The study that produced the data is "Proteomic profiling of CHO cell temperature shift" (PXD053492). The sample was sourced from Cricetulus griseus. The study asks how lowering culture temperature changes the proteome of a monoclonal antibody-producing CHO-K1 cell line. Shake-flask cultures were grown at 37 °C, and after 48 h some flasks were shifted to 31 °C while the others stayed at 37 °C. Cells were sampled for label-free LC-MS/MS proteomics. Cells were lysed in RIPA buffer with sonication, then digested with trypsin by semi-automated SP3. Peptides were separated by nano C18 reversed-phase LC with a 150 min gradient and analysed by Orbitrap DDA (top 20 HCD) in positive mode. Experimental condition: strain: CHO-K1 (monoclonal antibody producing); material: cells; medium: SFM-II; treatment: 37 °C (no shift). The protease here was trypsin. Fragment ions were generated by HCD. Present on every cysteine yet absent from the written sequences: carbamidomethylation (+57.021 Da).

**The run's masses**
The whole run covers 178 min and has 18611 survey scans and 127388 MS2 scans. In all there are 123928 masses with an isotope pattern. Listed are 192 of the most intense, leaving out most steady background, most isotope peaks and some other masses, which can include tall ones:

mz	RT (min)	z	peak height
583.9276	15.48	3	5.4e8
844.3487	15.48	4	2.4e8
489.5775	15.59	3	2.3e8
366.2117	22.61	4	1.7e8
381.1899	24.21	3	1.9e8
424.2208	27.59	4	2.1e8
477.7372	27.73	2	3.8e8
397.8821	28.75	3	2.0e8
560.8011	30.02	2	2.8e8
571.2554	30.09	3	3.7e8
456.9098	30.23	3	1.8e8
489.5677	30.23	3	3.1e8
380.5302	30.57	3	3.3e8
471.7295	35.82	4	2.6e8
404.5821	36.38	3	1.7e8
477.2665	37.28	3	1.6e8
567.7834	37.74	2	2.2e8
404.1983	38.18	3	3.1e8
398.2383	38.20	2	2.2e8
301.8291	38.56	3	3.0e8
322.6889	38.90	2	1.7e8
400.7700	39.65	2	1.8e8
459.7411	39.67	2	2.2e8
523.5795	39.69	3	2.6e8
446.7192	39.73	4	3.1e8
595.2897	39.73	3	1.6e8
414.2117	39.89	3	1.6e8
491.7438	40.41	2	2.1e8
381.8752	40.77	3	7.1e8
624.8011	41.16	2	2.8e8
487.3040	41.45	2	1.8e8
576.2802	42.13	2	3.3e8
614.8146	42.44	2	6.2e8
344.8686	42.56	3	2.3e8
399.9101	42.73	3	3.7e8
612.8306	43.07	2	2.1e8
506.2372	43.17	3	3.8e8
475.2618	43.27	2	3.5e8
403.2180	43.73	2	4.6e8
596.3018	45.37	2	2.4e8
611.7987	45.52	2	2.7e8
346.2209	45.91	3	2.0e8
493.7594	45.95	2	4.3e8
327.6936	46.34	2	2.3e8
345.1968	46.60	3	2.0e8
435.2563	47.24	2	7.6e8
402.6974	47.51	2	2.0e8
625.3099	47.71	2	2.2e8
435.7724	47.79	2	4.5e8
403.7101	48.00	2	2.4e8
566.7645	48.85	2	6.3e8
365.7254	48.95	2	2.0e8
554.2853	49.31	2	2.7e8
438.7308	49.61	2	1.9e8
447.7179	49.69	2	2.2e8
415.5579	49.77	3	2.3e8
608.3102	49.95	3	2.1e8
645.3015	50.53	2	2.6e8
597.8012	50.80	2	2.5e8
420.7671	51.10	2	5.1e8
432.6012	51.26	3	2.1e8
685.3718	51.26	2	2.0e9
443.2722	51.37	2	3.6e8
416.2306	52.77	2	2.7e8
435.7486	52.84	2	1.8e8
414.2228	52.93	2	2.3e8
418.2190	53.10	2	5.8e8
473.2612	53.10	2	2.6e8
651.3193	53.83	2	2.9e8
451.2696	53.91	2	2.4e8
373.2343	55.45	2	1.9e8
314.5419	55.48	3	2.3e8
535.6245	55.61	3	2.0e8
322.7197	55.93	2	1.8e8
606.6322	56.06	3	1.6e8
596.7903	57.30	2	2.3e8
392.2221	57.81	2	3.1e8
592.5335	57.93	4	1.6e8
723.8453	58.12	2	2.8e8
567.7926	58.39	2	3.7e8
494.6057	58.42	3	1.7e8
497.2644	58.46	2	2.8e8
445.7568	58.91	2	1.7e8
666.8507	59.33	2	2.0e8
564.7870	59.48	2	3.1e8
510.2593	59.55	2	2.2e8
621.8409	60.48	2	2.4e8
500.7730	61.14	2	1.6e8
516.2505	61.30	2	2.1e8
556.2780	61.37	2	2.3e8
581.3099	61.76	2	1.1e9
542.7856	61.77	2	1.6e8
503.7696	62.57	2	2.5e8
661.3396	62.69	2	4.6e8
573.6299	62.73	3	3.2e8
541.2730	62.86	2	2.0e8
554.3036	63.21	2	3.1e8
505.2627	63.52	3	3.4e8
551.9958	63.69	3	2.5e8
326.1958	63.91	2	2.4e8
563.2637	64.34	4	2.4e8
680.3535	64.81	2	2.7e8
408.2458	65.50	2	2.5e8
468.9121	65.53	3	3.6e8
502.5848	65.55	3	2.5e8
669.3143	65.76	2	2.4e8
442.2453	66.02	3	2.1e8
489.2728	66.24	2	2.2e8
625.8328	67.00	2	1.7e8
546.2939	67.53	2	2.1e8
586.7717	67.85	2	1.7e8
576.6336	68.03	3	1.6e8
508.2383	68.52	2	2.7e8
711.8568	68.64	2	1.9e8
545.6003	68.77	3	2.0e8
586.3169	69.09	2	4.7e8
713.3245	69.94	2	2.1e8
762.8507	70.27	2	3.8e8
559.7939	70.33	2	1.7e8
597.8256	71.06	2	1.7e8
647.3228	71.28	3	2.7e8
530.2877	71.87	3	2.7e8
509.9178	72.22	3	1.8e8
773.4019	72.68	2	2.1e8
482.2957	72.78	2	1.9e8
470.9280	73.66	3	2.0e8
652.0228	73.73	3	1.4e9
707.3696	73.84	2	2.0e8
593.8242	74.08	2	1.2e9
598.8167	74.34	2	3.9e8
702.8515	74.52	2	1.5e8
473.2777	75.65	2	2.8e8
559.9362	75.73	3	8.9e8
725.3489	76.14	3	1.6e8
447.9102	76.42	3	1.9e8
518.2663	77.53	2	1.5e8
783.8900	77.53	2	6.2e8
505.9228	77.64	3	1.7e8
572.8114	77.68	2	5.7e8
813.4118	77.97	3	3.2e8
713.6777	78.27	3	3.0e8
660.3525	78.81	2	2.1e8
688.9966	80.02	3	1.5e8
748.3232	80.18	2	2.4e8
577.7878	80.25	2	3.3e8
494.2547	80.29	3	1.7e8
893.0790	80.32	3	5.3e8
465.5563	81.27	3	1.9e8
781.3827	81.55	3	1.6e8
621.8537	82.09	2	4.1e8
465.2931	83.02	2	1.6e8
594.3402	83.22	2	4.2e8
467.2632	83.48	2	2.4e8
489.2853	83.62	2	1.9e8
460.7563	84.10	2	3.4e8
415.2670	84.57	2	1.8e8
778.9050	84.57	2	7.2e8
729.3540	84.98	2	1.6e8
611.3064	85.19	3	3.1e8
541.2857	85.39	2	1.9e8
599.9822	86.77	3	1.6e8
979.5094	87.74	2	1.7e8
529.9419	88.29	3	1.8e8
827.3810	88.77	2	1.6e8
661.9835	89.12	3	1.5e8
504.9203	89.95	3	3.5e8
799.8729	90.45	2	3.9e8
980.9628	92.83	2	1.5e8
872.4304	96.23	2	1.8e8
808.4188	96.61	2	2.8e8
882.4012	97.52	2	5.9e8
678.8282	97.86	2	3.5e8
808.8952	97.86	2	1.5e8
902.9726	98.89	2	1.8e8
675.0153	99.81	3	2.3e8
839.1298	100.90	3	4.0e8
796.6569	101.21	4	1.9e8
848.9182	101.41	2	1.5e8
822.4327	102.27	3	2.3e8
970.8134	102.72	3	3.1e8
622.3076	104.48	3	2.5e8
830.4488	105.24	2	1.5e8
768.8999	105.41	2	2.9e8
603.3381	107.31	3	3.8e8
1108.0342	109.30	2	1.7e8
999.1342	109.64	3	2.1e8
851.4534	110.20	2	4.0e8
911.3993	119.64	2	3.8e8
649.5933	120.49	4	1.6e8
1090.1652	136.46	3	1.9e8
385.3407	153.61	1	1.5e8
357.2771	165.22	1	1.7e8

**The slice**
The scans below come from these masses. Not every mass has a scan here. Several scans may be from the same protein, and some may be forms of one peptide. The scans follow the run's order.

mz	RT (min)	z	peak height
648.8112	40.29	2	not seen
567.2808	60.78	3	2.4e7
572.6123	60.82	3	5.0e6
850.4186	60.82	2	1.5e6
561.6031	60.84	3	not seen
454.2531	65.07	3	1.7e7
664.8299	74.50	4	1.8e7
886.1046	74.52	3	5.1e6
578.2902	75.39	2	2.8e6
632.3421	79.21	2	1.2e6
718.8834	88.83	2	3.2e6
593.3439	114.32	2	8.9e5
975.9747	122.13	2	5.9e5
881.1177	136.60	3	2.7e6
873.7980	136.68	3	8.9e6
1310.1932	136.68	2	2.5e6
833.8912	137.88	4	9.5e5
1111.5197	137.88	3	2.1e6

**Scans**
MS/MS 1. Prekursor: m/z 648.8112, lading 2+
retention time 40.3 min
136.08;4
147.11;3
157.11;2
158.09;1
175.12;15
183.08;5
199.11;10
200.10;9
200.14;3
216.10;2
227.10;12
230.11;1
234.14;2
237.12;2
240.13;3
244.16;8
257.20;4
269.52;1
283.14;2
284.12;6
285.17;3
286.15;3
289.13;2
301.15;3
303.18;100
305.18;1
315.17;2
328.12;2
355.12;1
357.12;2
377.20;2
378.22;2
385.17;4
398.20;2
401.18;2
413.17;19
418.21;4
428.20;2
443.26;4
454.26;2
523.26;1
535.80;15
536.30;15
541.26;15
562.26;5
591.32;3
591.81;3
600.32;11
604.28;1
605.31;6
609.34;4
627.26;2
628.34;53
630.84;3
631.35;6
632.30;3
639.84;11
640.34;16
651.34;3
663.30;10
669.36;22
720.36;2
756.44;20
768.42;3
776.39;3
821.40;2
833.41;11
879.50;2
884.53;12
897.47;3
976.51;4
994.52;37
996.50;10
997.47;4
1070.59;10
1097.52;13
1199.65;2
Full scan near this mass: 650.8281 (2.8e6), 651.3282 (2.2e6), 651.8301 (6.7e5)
Candidate peptides:
1. AQTYGLTGSQDR (0.90)
2. AQTYGLTGSDQR (0.10)
The order of two neighbouring residues is in doubt.
Marked peaks under the best match: {"y1": 175.12, "y3": 418.21, "y5": 562.26, "y6": 663.30, "y7": 776.39, "y8": 833.41, "y10": 1097.52, "b2": 200.10, "b3": 301.15, "y1-H2O": 157.11, "y1-NH3": 158.09, "y3-NH3": 401.18, "y11-H2O 2+": 604.28, "b2-NH3": 183.08, "b3-H2O": 283.14, "b3-NH3": 284.12, "imm(Y)": 136.08}

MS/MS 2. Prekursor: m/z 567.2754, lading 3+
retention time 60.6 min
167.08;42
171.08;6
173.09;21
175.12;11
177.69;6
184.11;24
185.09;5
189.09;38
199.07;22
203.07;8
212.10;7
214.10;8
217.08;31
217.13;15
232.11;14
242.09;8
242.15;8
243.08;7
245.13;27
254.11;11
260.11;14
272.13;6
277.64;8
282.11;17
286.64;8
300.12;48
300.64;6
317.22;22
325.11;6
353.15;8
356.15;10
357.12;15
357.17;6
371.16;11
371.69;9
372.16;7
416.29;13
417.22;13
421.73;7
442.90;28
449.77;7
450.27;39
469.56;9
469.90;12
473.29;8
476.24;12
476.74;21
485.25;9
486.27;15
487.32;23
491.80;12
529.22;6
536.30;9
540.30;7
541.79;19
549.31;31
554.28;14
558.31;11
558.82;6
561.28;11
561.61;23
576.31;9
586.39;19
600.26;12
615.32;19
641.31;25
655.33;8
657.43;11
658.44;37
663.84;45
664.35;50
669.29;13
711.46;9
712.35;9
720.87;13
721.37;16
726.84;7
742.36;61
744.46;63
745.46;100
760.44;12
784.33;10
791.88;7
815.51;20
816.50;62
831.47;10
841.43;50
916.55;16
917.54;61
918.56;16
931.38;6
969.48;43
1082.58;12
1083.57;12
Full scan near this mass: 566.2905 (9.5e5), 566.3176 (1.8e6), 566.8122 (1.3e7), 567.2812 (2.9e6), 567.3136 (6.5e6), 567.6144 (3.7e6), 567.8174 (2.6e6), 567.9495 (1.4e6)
Candidate peptides:
1. QMNPFIQVTSHQNR (0.90)
Marked peaks: {"y1": 175.12, "y3": 417.22, "y4": 554.28, "y4 2+": 277.64, "y5": 641.31, "y6": 742.36, "y6 2+": 371.69, "y7": 841.43, "y8": 969.48, "y8 2+": 485.25, "y9": 1082.58, "y9 2+": 541.79, "y10 2+": 615.32, "y11 2+": 663.84, "y11 3+": 442.90, "y12 2+": 720.87, "b2": 260.11, "y8-H2O 2+": 476.24, "y8-NH3 2+": 476.74, "y11-NH3 2+": 655.33, "y12-NH3 2+": 712.35, "b2-H2O": 242.09, "b2-NH3": 243.08, "b3-NH3": 357.12, "b5-H2O": 600.26, "a2": 232.11, "prec-H2O 3+": 561.28, "prec-NH3 3+": 561.61, "int. PFIQ": 486.27, "y11 2+ iso1": 664.35, "y12 2+ iso1": 721.37}
Probable co-eluting peptide: DTTASAVAVGLK (2+, m/z 566.81): b2 217.08, y3 317.22, y4 416.29, y5 487.32, y6 586.39, y7 657.43, y8 744.46, y10 916.55

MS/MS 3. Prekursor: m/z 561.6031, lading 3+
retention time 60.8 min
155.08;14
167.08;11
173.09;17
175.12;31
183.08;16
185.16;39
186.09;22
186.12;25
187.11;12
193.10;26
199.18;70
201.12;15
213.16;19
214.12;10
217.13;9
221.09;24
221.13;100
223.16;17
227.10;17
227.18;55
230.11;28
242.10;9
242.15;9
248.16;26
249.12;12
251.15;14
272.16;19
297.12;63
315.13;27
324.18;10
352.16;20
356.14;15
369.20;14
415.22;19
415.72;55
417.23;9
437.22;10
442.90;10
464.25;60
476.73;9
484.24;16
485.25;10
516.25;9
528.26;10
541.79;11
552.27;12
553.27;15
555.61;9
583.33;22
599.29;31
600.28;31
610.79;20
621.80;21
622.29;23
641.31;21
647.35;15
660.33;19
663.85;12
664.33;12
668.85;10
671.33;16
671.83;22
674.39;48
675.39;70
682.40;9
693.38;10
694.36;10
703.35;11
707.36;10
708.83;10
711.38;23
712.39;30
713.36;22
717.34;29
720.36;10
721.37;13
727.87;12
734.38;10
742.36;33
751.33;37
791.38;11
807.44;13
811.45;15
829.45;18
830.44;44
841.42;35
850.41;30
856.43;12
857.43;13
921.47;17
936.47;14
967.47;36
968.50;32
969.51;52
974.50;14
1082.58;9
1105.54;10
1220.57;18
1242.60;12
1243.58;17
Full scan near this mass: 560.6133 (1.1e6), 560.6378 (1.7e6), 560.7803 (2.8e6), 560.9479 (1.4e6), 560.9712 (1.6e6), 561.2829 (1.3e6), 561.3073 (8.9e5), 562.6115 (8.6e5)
Candidate peptides:
1. TFNVDMYEEIHRK as its M+1 isotope (0.85)
2. another sequence or form (0.15)
Marked peaks: {"y5": 682.40, "y6": 811.45, "y7": 974.50, "y8": 1105.54, "y8 2+": 553.27, "y9": 1220.57, "y9 2+": 610.79, "y10 2+": 660.33, "y11 2+": 717.34, "b2": 249.12, "y11-NH3 2+": 708.83, "a2": 221.13, "prec-NH3 3+": 555.61}

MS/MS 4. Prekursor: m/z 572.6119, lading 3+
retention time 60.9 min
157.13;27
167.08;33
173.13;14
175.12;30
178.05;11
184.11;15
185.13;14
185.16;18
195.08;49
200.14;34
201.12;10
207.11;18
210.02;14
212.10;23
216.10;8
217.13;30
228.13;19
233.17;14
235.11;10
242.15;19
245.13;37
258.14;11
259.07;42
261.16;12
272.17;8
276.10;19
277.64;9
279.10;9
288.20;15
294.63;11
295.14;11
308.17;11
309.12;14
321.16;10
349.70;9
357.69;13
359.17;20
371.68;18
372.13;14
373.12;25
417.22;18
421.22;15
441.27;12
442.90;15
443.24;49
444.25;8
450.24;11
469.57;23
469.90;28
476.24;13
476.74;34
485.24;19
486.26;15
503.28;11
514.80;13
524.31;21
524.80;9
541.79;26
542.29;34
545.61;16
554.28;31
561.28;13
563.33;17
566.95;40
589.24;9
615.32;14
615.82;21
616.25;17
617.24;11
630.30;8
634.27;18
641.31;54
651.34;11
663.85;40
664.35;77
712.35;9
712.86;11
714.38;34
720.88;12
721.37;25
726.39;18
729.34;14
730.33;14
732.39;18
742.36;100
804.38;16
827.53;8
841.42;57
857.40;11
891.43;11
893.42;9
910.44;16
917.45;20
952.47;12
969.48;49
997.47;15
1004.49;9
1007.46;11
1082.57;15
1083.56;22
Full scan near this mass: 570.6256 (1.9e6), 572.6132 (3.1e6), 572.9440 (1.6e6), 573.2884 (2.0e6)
Compared with scan 2, this peptide measures about 16.01 Da heavier. Shared peaks include scan 2's y8, y8 2+, y9, y9 2+, y10 2+, y11 2+, y11 3+ and y12 2+.
Candidate peptides:
1. QM[Oxidation]NPFIQVTSHQNR (0.99)
Marked peaks: {"y1": 175.12, "y3": 417.22, "y4": 554.28, "y4 2+": 277.64, "y5": 641.31, "y5 2+": 321.16, "y6": 742.36, "y6 2+": 371.68, "y7": 841.42, "y7 2+": 421.22, "y8": 969.48, "y8 2+": 485.24, "y9": 1082.57, "y9 2+": 541.79, "y10 2+": 615.32, "y11 2+": 663.85, "y11 3+": 442.90, "y12 2+": 720.88, "b2": 276.10, "b5": 634.27, "y8-NH3": 952.47, "y8-H2O 2+": 476.24, "y8-NH3 2+": 476.74, "y12-NH3 2+": 712.35, "b2-CH4SO": 212.10, "b2-NH3": 259.07, "b3-H2O": 372.13, "b3-NH3": 373.12, "b5-H2O": 616.25, "b5-NH3": 617.24, "b6-H2O": 729.34, "b7-H2O": 857.40, "int. NPF": 359.17, "y9 2+ iso1": 542.29, "y10 2+ iso1": 615.82}

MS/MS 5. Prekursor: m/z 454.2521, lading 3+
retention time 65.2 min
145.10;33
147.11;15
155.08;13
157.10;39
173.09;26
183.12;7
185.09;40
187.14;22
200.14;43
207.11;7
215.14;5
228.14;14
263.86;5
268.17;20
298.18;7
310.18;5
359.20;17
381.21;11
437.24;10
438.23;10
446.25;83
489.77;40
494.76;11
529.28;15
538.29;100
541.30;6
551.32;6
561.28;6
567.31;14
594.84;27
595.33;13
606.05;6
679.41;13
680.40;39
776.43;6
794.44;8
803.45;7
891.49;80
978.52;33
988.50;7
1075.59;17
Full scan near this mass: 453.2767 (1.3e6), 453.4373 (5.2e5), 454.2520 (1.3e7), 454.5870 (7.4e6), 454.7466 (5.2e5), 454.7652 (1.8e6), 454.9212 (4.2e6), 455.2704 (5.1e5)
Candidate peptides:
1. ATLPSPDKLSGFK (0.99)
Marked peaks: {"y1": 147.11, "y4": 438.23, "y5": 551.32, "y6": 679.41, "y7": 794.44, "y8": 891.49, "y8 2+": 446.25, "y9": 978.52, "y9 2+": 489.77, "y10": 1075.59, "y10 2+": 538.29, "y10 3+": 359.20, "y11 2+": 594.84, "b2": 173.09, "b6": 567.31, "y7-H2O": 776.43, "y8-H2O 2+": 437.24, "y10-H2O 2+": 529.28, "b2-H2O": 155.08, "b3-H2O": 268.17, "a2": 145.10, "int. PS-CO": 157.10, "int. PS": 185.09, "int. TL-CO": 187.14, "int. TL": 215.14, "int. LPS": 298.18, "int. PDKLS": 541.30}

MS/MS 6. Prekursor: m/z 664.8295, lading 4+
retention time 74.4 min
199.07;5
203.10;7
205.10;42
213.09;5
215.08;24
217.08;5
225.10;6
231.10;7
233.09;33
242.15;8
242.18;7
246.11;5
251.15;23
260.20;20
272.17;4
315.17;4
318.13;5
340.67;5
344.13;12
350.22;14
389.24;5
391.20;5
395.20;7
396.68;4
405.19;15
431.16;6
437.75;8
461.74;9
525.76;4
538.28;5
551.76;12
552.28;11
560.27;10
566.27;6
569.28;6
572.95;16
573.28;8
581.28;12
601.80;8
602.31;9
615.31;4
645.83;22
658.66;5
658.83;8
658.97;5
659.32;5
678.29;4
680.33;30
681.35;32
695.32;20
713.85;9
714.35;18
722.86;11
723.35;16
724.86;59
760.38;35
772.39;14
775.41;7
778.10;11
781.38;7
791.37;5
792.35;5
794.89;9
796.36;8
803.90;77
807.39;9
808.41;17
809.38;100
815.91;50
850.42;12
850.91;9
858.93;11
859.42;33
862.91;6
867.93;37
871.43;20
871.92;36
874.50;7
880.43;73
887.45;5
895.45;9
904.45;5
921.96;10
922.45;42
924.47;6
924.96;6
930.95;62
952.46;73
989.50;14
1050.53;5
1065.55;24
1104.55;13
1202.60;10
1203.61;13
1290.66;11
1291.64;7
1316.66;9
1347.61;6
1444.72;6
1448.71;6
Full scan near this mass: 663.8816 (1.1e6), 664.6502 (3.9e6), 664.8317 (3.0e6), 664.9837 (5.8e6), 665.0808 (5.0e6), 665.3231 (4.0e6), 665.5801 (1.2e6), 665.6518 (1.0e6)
Candidate peptides:
1. IHVSDQELQSASASVDDSRLEELK (0.99)
Marked peaks: {"y2": 260.20, "y3": 389.24, "y7": 874.50, "y7 2+": 437.75, "y9": 1104.55, "y10": 1203.61, "y10 2+": 602.31, "y11": 1290.66, "y11 2+": 645.83, "y12 2+": 681.35, "y13": 1448.71, "y13 2+": 724.86, "y14 2+": 760.38, "y15 2+": 803.90, "y16 2+": 867.93, "y17 2+": 924.47, "b2": 251.15, "b3": 350.22, "b5": 552.28, "b6": 680.33, "b6 2+": 340.67, "b7": 809.38, "b7 2+": 405.19, "b8": 922.45, "b8 2+": 461.74, "b9": 1050.53, "b9 2+": 525.76, "b10 2+": 569.28, "y2-H2O": 242.18, "y15-H2O 2+": 794.89, "y16-NH3 2+": 859.42, "b7-H2O": 791.37, "b7-NH3": 792.35, "b7-NH3 2+": 396.68, "b8-H2O": 904.45, "b10-H2O 2+": 560.27, "a7": 781.38, "int. LQ": 242.15, "int. SAS": 246.11}
Probable co-eluting peptide: MTESVQNHIGSLNWGYR (3+, m/z 664.65): b2 233.09, y3 395.20, y4 581.28, y6 808.41, y8 952.46, y9 1065.55, y10 1202.60

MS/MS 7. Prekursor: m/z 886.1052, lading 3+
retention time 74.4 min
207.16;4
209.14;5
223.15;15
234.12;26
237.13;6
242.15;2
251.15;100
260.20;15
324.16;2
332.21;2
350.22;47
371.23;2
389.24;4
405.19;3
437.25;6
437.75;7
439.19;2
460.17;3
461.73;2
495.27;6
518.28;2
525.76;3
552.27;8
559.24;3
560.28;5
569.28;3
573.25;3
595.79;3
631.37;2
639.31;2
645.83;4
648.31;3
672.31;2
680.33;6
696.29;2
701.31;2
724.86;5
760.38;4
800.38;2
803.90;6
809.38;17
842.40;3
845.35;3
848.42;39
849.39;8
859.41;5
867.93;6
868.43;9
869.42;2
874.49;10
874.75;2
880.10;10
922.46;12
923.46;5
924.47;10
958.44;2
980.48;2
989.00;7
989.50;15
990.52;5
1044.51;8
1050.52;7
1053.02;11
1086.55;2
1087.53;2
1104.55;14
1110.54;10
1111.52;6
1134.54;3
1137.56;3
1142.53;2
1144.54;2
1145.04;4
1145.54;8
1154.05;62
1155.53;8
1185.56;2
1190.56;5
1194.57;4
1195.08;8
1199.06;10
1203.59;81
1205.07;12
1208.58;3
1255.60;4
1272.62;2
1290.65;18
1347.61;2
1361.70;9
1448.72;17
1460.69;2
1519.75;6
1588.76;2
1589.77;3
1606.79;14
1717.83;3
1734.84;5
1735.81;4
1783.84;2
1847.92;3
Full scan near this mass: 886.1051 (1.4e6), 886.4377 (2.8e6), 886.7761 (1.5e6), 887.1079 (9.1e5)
The same neutral mass as scan 6, in a different charge state and at about the same time. Shared peaks include that scan's y11, y11 2+, y13, y13 2+, y14 2+, y15 2+, y16 2+ and y17 2+.
Candidate peptides:
1. IHVSDQELQSASASVDDSRLEELK (0.99)
Marked peaks: {"y2": 260.20, "y3": 389.24, "y4": 518.28, "y5": 631.37, "y7": 874.49, "y7 2+": 437.75, "y8 2+": 495.27, "y9": 1104.55, "y11": 1290.65, "y11 2+": 645.83, "y12": 1361.70, "y13": 1448.72, "y13 2+": 724.86, "y14": 1519.75, "y14 2+": 760.38, "y15": 1606.79, "y15 2+": 803.90, "y16": 1734.84, "y16 2+": 867.93, "y17": 1847.92, "y17 2+": 924.47, "y18 2+": 989.00, "y19 2+": 1053.02, "y20 2+": 1110.54, "y21 2+": 1154.05, "y22 2+": 1203.59, "y23 3+": 848.42, "b2": 251.15, "b3": 350.22, "b4": 437.25, "b5": 552.27, "b6": 680.33, "b7": 809.38, "b7 2+": 405.19, "b8": 922.46, "b8 2+": 461.73, "b9": 1050.52, "b9 2+": 525.76, "b10": 1137.56, "b10 2+": 569.28, "b11": 1208.58, "b12 2+": 648.31, "b21 2+": 1134.54, "b22 2+": 1199.06, "b23 2+": 1255.60, "y3-H2O": 371.23, "y9-H2O": 1086.55, "y9-NH3": 1087.53, "y11-H2O": 1272.62, "y15-H2O": 1588.76, "y15-NH3": 1589.77, "y16-NH3": 1717.83, "y16-NH3 2+": 859.41, "y18-NH3 2+": 980.48, "y19-NH3 2+": 1044.51, "y21-H2O 2+": 1145.04, "y21-NH3 2+": 1145.54, "y22-H2O 2+": 1194.57, "y22-NH3 2+": 1195.08, "b3-H2O": 332.21, "b10-H2O 2+": 560.28, "b11-H2O 2+": 595.79, "b12-H2O 2+": 639.31, "a2": 223.15, "prec-H2O 3+": 880.10, "int. HV-CO": 209.14, "int. HV": 237.13, "int. LQ": 242.15, "int. HVS": 324.16, "int. HVSD": 439.19, "int. SDQE": 460.17, "y16 2+ iso1": 868.43, "y18 2+ iso1": 989.50}

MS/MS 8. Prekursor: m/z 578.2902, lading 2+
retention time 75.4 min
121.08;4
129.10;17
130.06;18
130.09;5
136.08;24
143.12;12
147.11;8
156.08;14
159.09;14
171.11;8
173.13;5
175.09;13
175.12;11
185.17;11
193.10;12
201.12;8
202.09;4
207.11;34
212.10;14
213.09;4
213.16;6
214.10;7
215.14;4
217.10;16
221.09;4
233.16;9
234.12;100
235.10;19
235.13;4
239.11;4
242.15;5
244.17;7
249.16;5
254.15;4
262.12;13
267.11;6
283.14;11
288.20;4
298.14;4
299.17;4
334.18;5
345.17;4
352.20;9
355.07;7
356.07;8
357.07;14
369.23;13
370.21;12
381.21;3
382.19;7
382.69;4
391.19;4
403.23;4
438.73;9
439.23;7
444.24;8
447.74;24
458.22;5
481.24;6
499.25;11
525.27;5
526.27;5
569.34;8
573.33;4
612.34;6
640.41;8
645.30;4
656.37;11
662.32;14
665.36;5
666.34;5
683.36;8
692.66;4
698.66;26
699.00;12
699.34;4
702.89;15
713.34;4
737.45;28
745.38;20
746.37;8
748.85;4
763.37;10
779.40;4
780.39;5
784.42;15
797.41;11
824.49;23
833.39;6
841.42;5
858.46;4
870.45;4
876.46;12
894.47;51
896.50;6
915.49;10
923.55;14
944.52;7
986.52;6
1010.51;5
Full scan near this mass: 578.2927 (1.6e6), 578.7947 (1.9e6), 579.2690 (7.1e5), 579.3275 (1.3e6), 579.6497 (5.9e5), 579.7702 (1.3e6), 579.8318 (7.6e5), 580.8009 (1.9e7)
Candidate peptides:
1. NFPNAIEHTL (0.99)
Marked peaks: {"y3": 370.21, "y4": 499.25, "y5": 612.34, "y6": 683.36, "y7": 797.41, "y8": 894.47, "y8 2+": 447.74, "b2": 262.12, "y2-H2O": 215.14, "y3-H2O": 352.20, "y4-H2O": 481.24, "y6-H2O": 665.36, "y7-H2O": 779.40, "y7-NH3": 780.39, "y8-H2O": 876.46, "y8-H2O 2+": 438.73, "y8-NH3 2+": 439.23, "a2": 234.12, "int. PNA": 283.14, "int. NAI": 299.17, "int. PNAIE": 525.27, "int. PNAIEH": 662.32}

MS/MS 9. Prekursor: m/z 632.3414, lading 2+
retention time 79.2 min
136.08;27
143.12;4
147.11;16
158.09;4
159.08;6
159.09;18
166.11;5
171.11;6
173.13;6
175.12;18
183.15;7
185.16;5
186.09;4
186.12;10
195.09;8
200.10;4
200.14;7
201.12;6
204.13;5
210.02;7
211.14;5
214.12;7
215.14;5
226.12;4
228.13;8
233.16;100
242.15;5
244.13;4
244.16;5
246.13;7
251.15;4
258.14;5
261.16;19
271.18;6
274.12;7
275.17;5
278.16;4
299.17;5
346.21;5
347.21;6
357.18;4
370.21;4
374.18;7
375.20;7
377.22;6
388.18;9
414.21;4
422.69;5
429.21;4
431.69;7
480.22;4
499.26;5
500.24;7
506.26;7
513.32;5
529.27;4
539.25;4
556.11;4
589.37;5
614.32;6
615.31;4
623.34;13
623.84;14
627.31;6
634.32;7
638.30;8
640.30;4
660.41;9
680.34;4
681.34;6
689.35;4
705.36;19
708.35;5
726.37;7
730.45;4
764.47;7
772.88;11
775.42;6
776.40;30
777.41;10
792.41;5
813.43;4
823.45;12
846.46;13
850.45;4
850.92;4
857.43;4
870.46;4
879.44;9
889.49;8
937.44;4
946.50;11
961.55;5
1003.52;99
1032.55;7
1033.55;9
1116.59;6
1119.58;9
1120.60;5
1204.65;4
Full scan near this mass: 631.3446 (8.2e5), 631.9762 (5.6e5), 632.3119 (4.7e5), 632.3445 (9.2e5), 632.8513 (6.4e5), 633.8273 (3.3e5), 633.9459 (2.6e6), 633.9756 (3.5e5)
Candidate peptides:
1. FIGGLAAQEVMK (0.99)
Marked peaks: {"y1": 147.11, "y2": 278.16, "y3": 377.22, "y4": 506.26, "y5": 634.32, "y6": 705.36, "y7": 776.40, "y8": 889.49, "y9": 946.50, "y10": 1003.52, "y11": 1116.59, "b2": 261.16, "b4": 375.20, "a2": 233.16, "prec-H2O 2+": 623.34, "prec-NH3 2+": 623.84, "int. IG-CO": 143.12, "int. IG": 171.11, "int. AQ": 200.10, "int. IGG": 228.13, "int. GLA": 242.15, "int. GGLA": 299.17, "int. QEV": 357.18}

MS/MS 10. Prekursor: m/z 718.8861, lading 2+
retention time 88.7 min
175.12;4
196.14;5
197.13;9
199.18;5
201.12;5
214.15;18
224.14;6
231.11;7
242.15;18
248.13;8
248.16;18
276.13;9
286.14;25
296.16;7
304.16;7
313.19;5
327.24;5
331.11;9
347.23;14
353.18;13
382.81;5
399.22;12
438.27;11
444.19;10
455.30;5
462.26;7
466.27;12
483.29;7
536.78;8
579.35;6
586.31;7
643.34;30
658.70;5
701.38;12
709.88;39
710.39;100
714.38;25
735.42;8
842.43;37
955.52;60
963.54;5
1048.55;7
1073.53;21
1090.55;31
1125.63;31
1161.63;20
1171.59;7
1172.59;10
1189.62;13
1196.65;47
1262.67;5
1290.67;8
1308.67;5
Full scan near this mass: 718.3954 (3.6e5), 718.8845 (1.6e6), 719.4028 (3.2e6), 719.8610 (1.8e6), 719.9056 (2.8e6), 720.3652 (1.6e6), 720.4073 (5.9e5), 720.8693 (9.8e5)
Candidate peptides:
1. QFLFRPWDVTK (0.99)
Marked peaks: {"y2": 248.16, "y3": 347.23, "y4": 462.26, "y8": 1048.55, "y9": 1161.63, "b2": 276.13, "b8": 1090.55, "b9": 1189.62, "b10": 1290.67, "b8-NH3": 1073.53, "b8-H2O 2+": 536.78, "b9-H2O": 1171.59, "b9-NH3": 1172.59, "b9-H2O 2+": 586.31, "a10": 1262.67, "prec-H2O 2+": 709.88}

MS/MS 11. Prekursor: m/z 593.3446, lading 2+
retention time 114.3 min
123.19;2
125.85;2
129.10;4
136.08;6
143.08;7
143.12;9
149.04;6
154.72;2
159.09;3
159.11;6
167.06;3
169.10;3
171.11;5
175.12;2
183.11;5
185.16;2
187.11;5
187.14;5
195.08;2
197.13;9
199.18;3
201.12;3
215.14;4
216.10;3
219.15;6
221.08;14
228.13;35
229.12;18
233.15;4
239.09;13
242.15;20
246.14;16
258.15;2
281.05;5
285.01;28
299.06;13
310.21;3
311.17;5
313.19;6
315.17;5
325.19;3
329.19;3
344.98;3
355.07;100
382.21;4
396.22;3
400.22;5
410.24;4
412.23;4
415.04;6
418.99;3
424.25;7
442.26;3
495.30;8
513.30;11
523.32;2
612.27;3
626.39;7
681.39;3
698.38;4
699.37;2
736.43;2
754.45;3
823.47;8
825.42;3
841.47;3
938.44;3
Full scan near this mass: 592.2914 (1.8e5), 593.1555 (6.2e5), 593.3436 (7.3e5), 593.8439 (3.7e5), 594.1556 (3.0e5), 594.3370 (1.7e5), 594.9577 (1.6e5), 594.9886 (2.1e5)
Candidate peptides:
1. AAVASLLQSVQV (0.99)
Marked peaks: {"y2": 246.14, "b2": 143.08, "b3": 242.15, "b4": 313.19, "b5": 400.22, "b6": 513.30, "b7": 626.39, "b8": 754.45, "b9": 841.47, "y2-H2O": 228.13, "y2-NH3": 229.12, "b5-H2O": 382.21, "b6-H2O": 495.30, "b8-H2O": 736.43, "b9-H2O": 823.47, "int. VAS": 258.15, "int. QSV": 315.17, "int. SLLQ": 442.26}

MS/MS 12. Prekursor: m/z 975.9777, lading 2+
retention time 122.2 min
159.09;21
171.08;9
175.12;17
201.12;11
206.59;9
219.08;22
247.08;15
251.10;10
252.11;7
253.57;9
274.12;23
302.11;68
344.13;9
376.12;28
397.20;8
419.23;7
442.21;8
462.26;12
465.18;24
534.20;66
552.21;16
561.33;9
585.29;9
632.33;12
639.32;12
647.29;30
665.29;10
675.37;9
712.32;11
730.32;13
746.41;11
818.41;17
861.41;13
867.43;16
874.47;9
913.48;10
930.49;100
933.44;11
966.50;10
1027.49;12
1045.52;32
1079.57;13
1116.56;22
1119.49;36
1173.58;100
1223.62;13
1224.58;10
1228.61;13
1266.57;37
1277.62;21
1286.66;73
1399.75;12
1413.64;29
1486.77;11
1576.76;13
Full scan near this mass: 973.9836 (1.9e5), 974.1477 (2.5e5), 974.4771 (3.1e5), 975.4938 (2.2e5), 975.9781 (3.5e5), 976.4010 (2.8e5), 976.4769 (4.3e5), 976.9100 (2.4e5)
Candidate peptides:
1. DWYSILGADPSANVSDLK (0.99)
Marked peaks: {"y4": 462.26, "y5": 561.33, "y6": 675.37, "y7": 746.41, "y9": 930.49, "y10": 1045.52, "y11": 1116.56, "y12": 1173.58, "y13": 1286.66, "y14": 1399.75, "y15": 1486.77, "b2": 302.11, "b3": 465.18, "b4": 552.21, "b5": 665.29, "b15": 1576.76, "y10-H2O": 1027.49, "b4-H2O": 534.20, "b5-H2O": 647.29, "a2": 274.12, "int. SI": 201.12, "int. YS": 251.10, "imm(W)": 159.09}
Probable co-eluting peptide: DMEYFFGEDWEEQVK (2+, m/z 976.40): b2 247.08, b3 376.12, y5 632.33, y6 818.41, y10 1266.57, y11 1413.64

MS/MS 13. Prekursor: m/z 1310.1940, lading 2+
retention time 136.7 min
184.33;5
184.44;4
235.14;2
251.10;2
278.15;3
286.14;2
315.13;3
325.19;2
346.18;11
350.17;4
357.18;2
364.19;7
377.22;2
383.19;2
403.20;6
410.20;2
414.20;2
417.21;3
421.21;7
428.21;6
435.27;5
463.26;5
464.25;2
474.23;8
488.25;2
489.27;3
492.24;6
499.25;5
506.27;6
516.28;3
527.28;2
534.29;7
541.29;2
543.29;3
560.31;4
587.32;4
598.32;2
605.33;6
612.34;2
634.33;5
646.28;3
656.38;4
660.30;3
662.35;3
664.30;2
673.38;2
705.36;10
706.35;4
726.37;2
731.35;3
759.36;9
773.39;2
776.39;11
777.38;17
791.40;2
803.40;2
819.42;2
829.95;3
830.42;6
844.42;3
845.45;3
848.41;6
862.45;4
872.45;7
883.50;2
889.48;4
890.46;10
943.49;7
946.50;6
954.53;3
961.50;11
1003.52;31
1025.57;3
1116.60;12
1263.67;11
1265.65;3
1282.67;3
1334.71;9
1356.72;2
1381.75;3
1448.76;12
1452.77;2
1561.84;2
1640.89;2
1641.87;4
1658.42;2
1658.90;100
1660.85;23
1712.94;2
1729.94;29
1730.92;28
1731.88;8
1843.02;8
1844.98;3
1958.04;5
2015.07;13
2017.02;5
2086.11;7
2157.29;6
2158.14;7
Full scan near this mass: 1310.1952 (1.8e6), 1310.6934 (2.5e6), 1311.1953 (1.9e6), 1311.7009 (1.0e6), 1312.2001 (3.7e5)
Relative to scan 9, this peptide measures about 1355.71 Da heavier. Shared peaks include scan 9's y4, y5, y6, y7, y8, y9, y10 and y11. Moved by the same mass: that scan's b4 to 1730.92 (b18 here).
Candidate peptides:
1. LSYVAAGDLAPINAFIGGLAAQEVMK (0.99)
Marked peaks: {"y2": 278.15, "y3": 377.22, "y4": 506.27, "y5": 634.33, "y6": 705.36, "y7": 776.39, "y8": 889.48, "y9": 946.50, "y10": 1003.52, "y11": 1116.60, "y12": 1263.67, "y13": 1334.71, "y14": 1448.76, "y15": 1561.84, "y16": 1658.90, "y16 2+": 829.95, "y17": 1729.94, "y18": 1843.02, "y19": 1958.04, "y20": 2015.07, "y21": 2086.11, "b3": 364.19, "b4": 463.26, "b5": 534.29, "b6": 605.33, "b7": 662.35, "b8": 777.38, "b9": 890.46, "b10": 961.50, "b14": 1356.72, "b18": 1730.92, "y4-H2O": 488.25, "y16-H2O": 1640.89, "y16-NH3": 1641.87, "b3-H2O": 346.18, "b5-H2O": 516.28, "b6-H2O": 587.32, "b8-H2O": 759.36, "b9-H2O": 872.45, "b10-H2O": 943.49, "int. SY": 251.10, "int. GDL": 286.14, "int. AAGD": 315.13, "int. PIN": 325.19, "int. SYV": 350.17, "int. QEV": 357.18, "int. SYVA": 421.21, "int. AQEV": 428.21, "int. PINAF": 543.29, "int. PINAFI": 656.38}

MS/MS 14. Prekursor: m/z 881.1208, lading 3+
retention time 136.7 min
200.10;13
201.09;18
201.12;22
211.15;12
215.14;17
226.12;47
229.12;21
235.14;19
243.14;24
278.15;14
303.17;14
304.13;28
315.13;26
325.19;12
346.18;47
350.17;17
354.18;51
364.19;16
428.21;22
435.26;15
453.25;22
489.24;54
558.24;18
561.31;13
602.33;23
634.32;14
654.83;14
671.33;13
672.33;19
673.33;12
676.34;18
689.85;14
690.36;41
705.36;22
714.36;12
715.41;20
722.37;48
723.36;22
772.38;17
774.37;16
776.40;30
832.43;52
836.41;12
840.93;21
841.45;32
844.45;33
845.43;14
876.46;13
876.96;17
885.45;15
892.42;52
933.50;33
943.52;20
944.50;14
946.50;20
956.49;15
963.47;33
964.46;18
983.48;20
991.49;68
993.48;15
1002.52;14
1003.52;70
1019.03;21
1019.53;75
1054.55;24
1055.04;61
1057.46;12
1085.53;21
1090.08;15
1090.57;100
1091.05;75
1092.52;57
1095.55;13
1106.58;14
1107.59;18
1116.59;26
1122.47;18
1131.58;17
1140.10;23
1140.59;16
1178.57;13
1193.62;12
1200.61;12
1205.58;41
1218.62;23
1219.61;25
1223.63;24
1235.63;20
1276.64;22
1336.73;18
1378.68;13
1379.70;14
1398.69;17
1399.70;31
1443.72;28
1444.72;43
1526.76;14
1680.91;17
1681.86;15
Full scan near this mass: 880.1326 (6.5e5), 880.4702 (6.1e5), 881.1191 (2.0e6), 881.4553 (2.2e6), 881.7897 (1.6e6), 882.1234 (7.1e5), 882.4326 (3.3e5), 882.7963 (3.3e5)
Candidate peptides: no reliable match

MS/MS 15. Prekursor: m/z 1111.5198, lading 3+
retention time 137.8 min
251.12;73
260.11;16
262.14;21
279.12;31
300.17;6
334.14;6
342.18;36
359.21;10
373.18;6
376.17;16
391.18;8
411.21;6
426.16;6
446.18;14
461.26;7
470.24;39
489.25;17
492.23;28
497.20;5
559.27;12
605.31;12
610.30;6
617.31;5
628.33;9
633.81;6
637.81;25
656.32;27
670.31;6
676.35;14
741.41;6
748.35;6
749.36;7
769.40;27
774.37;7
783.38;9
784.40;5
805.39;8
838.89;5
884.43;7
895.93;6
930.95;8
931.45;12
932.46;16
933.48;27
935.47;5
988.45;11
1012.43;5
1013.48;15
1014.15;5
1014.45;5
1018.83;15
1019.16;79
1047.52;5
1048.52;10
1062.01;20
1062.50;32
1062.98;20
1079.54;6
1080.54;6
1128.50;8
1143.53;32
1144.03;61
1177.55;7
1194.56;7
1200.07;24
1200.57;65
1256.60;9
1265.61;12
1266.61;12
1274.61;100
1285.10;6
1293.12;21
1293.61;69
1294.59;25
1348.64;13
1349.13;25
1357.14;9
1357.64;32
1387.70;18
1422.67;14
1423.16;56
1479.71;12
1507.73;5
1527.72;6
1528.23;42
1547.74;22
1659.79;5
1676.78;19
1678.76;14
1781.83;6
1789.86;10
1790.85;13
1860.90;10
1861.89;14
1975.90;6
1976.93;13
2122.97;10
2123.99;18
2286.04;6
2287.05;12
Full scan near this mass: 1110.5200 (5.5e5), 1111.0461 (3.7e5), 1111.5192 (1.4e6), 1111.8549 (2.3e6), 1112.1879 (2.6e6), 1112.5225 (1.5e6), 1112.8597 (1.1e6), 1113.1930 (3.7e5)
Candidate peptides:
1. FMPIMQWLYFDALECLPEDKEALTEDK (0.99)
Marked peaks: {"y2": 262.14, "y3": 391.18, "y4": 492.23, "y5": 605.31, "y6": 676.35, "y7": 805.39, "y8": 933.48, "y9": 1048.52, "y10": 1177.55, "y11": 1274.61, "y11 2+": 637.81, "y12": 1387.70, "y13": 1547.74, "y13 2+": 774.37, "y14": 1676.78, "y14 2+": 838.89, "y15": 1789.86, "y16": 1860.90, "y16 2+": 930.95, "y17": 1975.90, "y17 2+": 988.45, "y18": 2122.97, "y18 2+": 1062.01, "y19": 2286.04, "y19 2+": 1143.53, "y20 2+": 1200.07, "y21 2+": 1293.12, "y22 2+": 1357.14, "y23 2+": 1422.67, "y25 2+": 1527.72, "y25 3+": 1018.83, "y26 3+": 1062.50, "b2": 279.12, "b3": 376.17, "b4": 489.25, "b6": 748.35, "b8": 1047.52, "b10": 1357.64, "y3-H2O": 373.18, "y11-H2O": 1256.60, "y22-NH3 2+": 1348.64, "a2": 251.12, "a4": 461.26, "int. MQ": 260.11, "int. FDA": 334.14, "int. MPI": 342.18, "int. YFD": 426.16, "int. MQW": 446.18, "int. PIMQ": 470.24, "int. YFDA": 497.20, "int. IMQW": 559.27, "int. PIMQW": 656.32, "int. PEDKEA": 670.31, "int. PIMQWL": 769.40, "y16 2+ iso1": 931.45, "y19 2+ iso1": 1144.03, "y20 2+ iso1": 1200.57, "y16 iso1": 1861.89, "y18 iso1": 2123.99, "y19 iso1": 2287.05}

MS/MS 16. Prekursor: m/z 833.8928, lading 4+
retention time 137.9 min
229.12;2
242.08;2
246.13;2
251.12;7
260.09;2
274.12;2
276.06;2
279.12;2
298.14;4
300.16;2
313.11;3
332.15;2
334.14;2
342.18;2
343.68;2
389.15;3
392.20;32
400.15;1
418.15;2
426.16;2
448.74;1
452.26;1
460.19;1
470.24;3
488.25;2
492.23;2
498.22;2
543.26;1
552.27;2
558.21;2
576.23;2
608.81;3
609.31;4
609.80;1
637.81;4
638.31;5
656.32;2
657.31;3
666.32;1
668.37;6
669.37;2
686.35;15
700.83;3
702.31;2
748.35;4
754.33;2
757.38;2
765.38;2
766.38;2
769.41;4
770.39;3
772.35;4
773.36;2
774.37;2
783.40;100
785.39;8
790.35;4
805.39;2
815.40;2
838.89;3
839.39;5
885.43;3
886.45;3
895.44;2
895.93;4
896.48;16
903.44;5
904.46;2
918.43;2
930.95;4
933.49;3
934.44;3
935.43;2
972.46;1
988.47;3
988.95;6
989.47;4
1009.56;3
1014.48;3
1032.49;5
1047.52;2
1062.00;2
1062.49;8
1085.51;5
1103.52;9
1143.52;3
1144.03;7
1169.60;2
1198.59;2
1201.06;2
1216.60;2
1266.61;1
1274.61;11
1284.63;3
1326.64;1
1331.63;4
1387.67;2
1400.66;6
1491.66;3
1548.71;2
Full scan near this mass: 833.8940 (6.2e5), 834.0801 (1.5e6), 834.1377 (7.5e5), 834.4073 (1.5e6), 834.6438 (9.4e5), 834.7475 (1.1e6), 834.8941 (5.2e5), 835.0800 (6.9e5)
Same neutral mass as scan 15, in a different charge state and at about the same time. Recurring here: scan 15's y12, y13 2+, y14 2+, y16 2+, y17 2+, y18 2+, y19 2+ and y26 3+.
Candidate peptides:
1. FMPIMQWLYFDALECLPEDKEALTEDK (0.98)
Marked peaks: {"y4": 492.23, "y7": 805.39, "y8": 933.49, "y11": 1274.61, "y11 2+": 637.81, "y12": 1387.67, "y13 2+": 774.37, "y14 2+": 838.89, "y15 2+": 895.44, "y16 2+": 930.95, "y17 2+": 988.47, "y18 2+": 1062.00, "y19 2+": 1143.52, "y26 3+": 1062.49, "b2": 279.12, "b6": 748.35, "b7": 934.44, "b8": 1047.52, "a2": 251.12, "y14 2+ iso1": 839.39, "y15 2+ iso1": 895.93, "y19 2+ iso1": 1144.03}

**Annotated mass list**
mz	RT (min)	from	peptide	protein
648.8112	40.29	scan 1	AQTYGLTGSQDR	Uba1
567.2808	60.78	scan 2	QMNPFIQVTSHQNR	Uba1
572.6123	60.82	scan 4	QM[Oxidation]NPFIQVTSHQNR	Uba1
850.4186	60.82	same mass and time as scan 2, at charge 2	QMNPFIQVTSHQNR	Uba1
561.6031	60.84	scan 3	TFNVDMYEEIHRK as its M+1 isotope	-
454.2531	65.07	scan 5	ATLPSPDKLSGFK	Uba1
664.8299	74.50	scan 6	IHVSDQELQSASASVDDSRLEELK	Uba1
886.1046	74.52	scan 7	IHVSDQELQSASASVDDSRLEELK	Uba1
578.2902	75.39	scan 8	NFPNAIEHTL	Uba1
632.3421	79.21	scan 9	FIGGLAAQEVMK	Uba1
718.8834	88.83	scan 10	QFLFRPWDVTK	Uba1
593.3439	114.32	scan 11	AAVASLLQSVQV	Uba1
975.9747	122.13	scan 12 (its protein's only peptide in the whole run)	DWYSILGADPSANVSDLK	Dnajc24 (rests on one peptide)
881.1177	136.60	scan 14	no label	-
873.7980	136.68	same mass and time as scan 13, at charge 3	LSYVAAGDLAPINAFIGGLAAQEVMK	Uba1
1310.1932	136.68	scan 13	LSYVAAGDLAPINAFIGGLAAQEVMK	Uba1
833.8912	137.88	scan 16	FMPIMQWLYFDALECLPEDKEALTEDK	Uba1
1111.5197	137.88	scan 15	FMPIMQWLYFDALECLPEDKEALTEDK	Uba1

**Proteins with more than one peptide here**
- Scans 1, 2, 4, 5, 6, 7, 8, 9, 10, 11, 13, 15 and 16: 10 peptides of Ubiquitin-like modifier-activating enzyme 1 (Uba1, G3IBG3). These scans cover residues 386-411, 417-443, 516-526, 538-551, 636-645, 773-796 and 807-843 of its 1058 residues.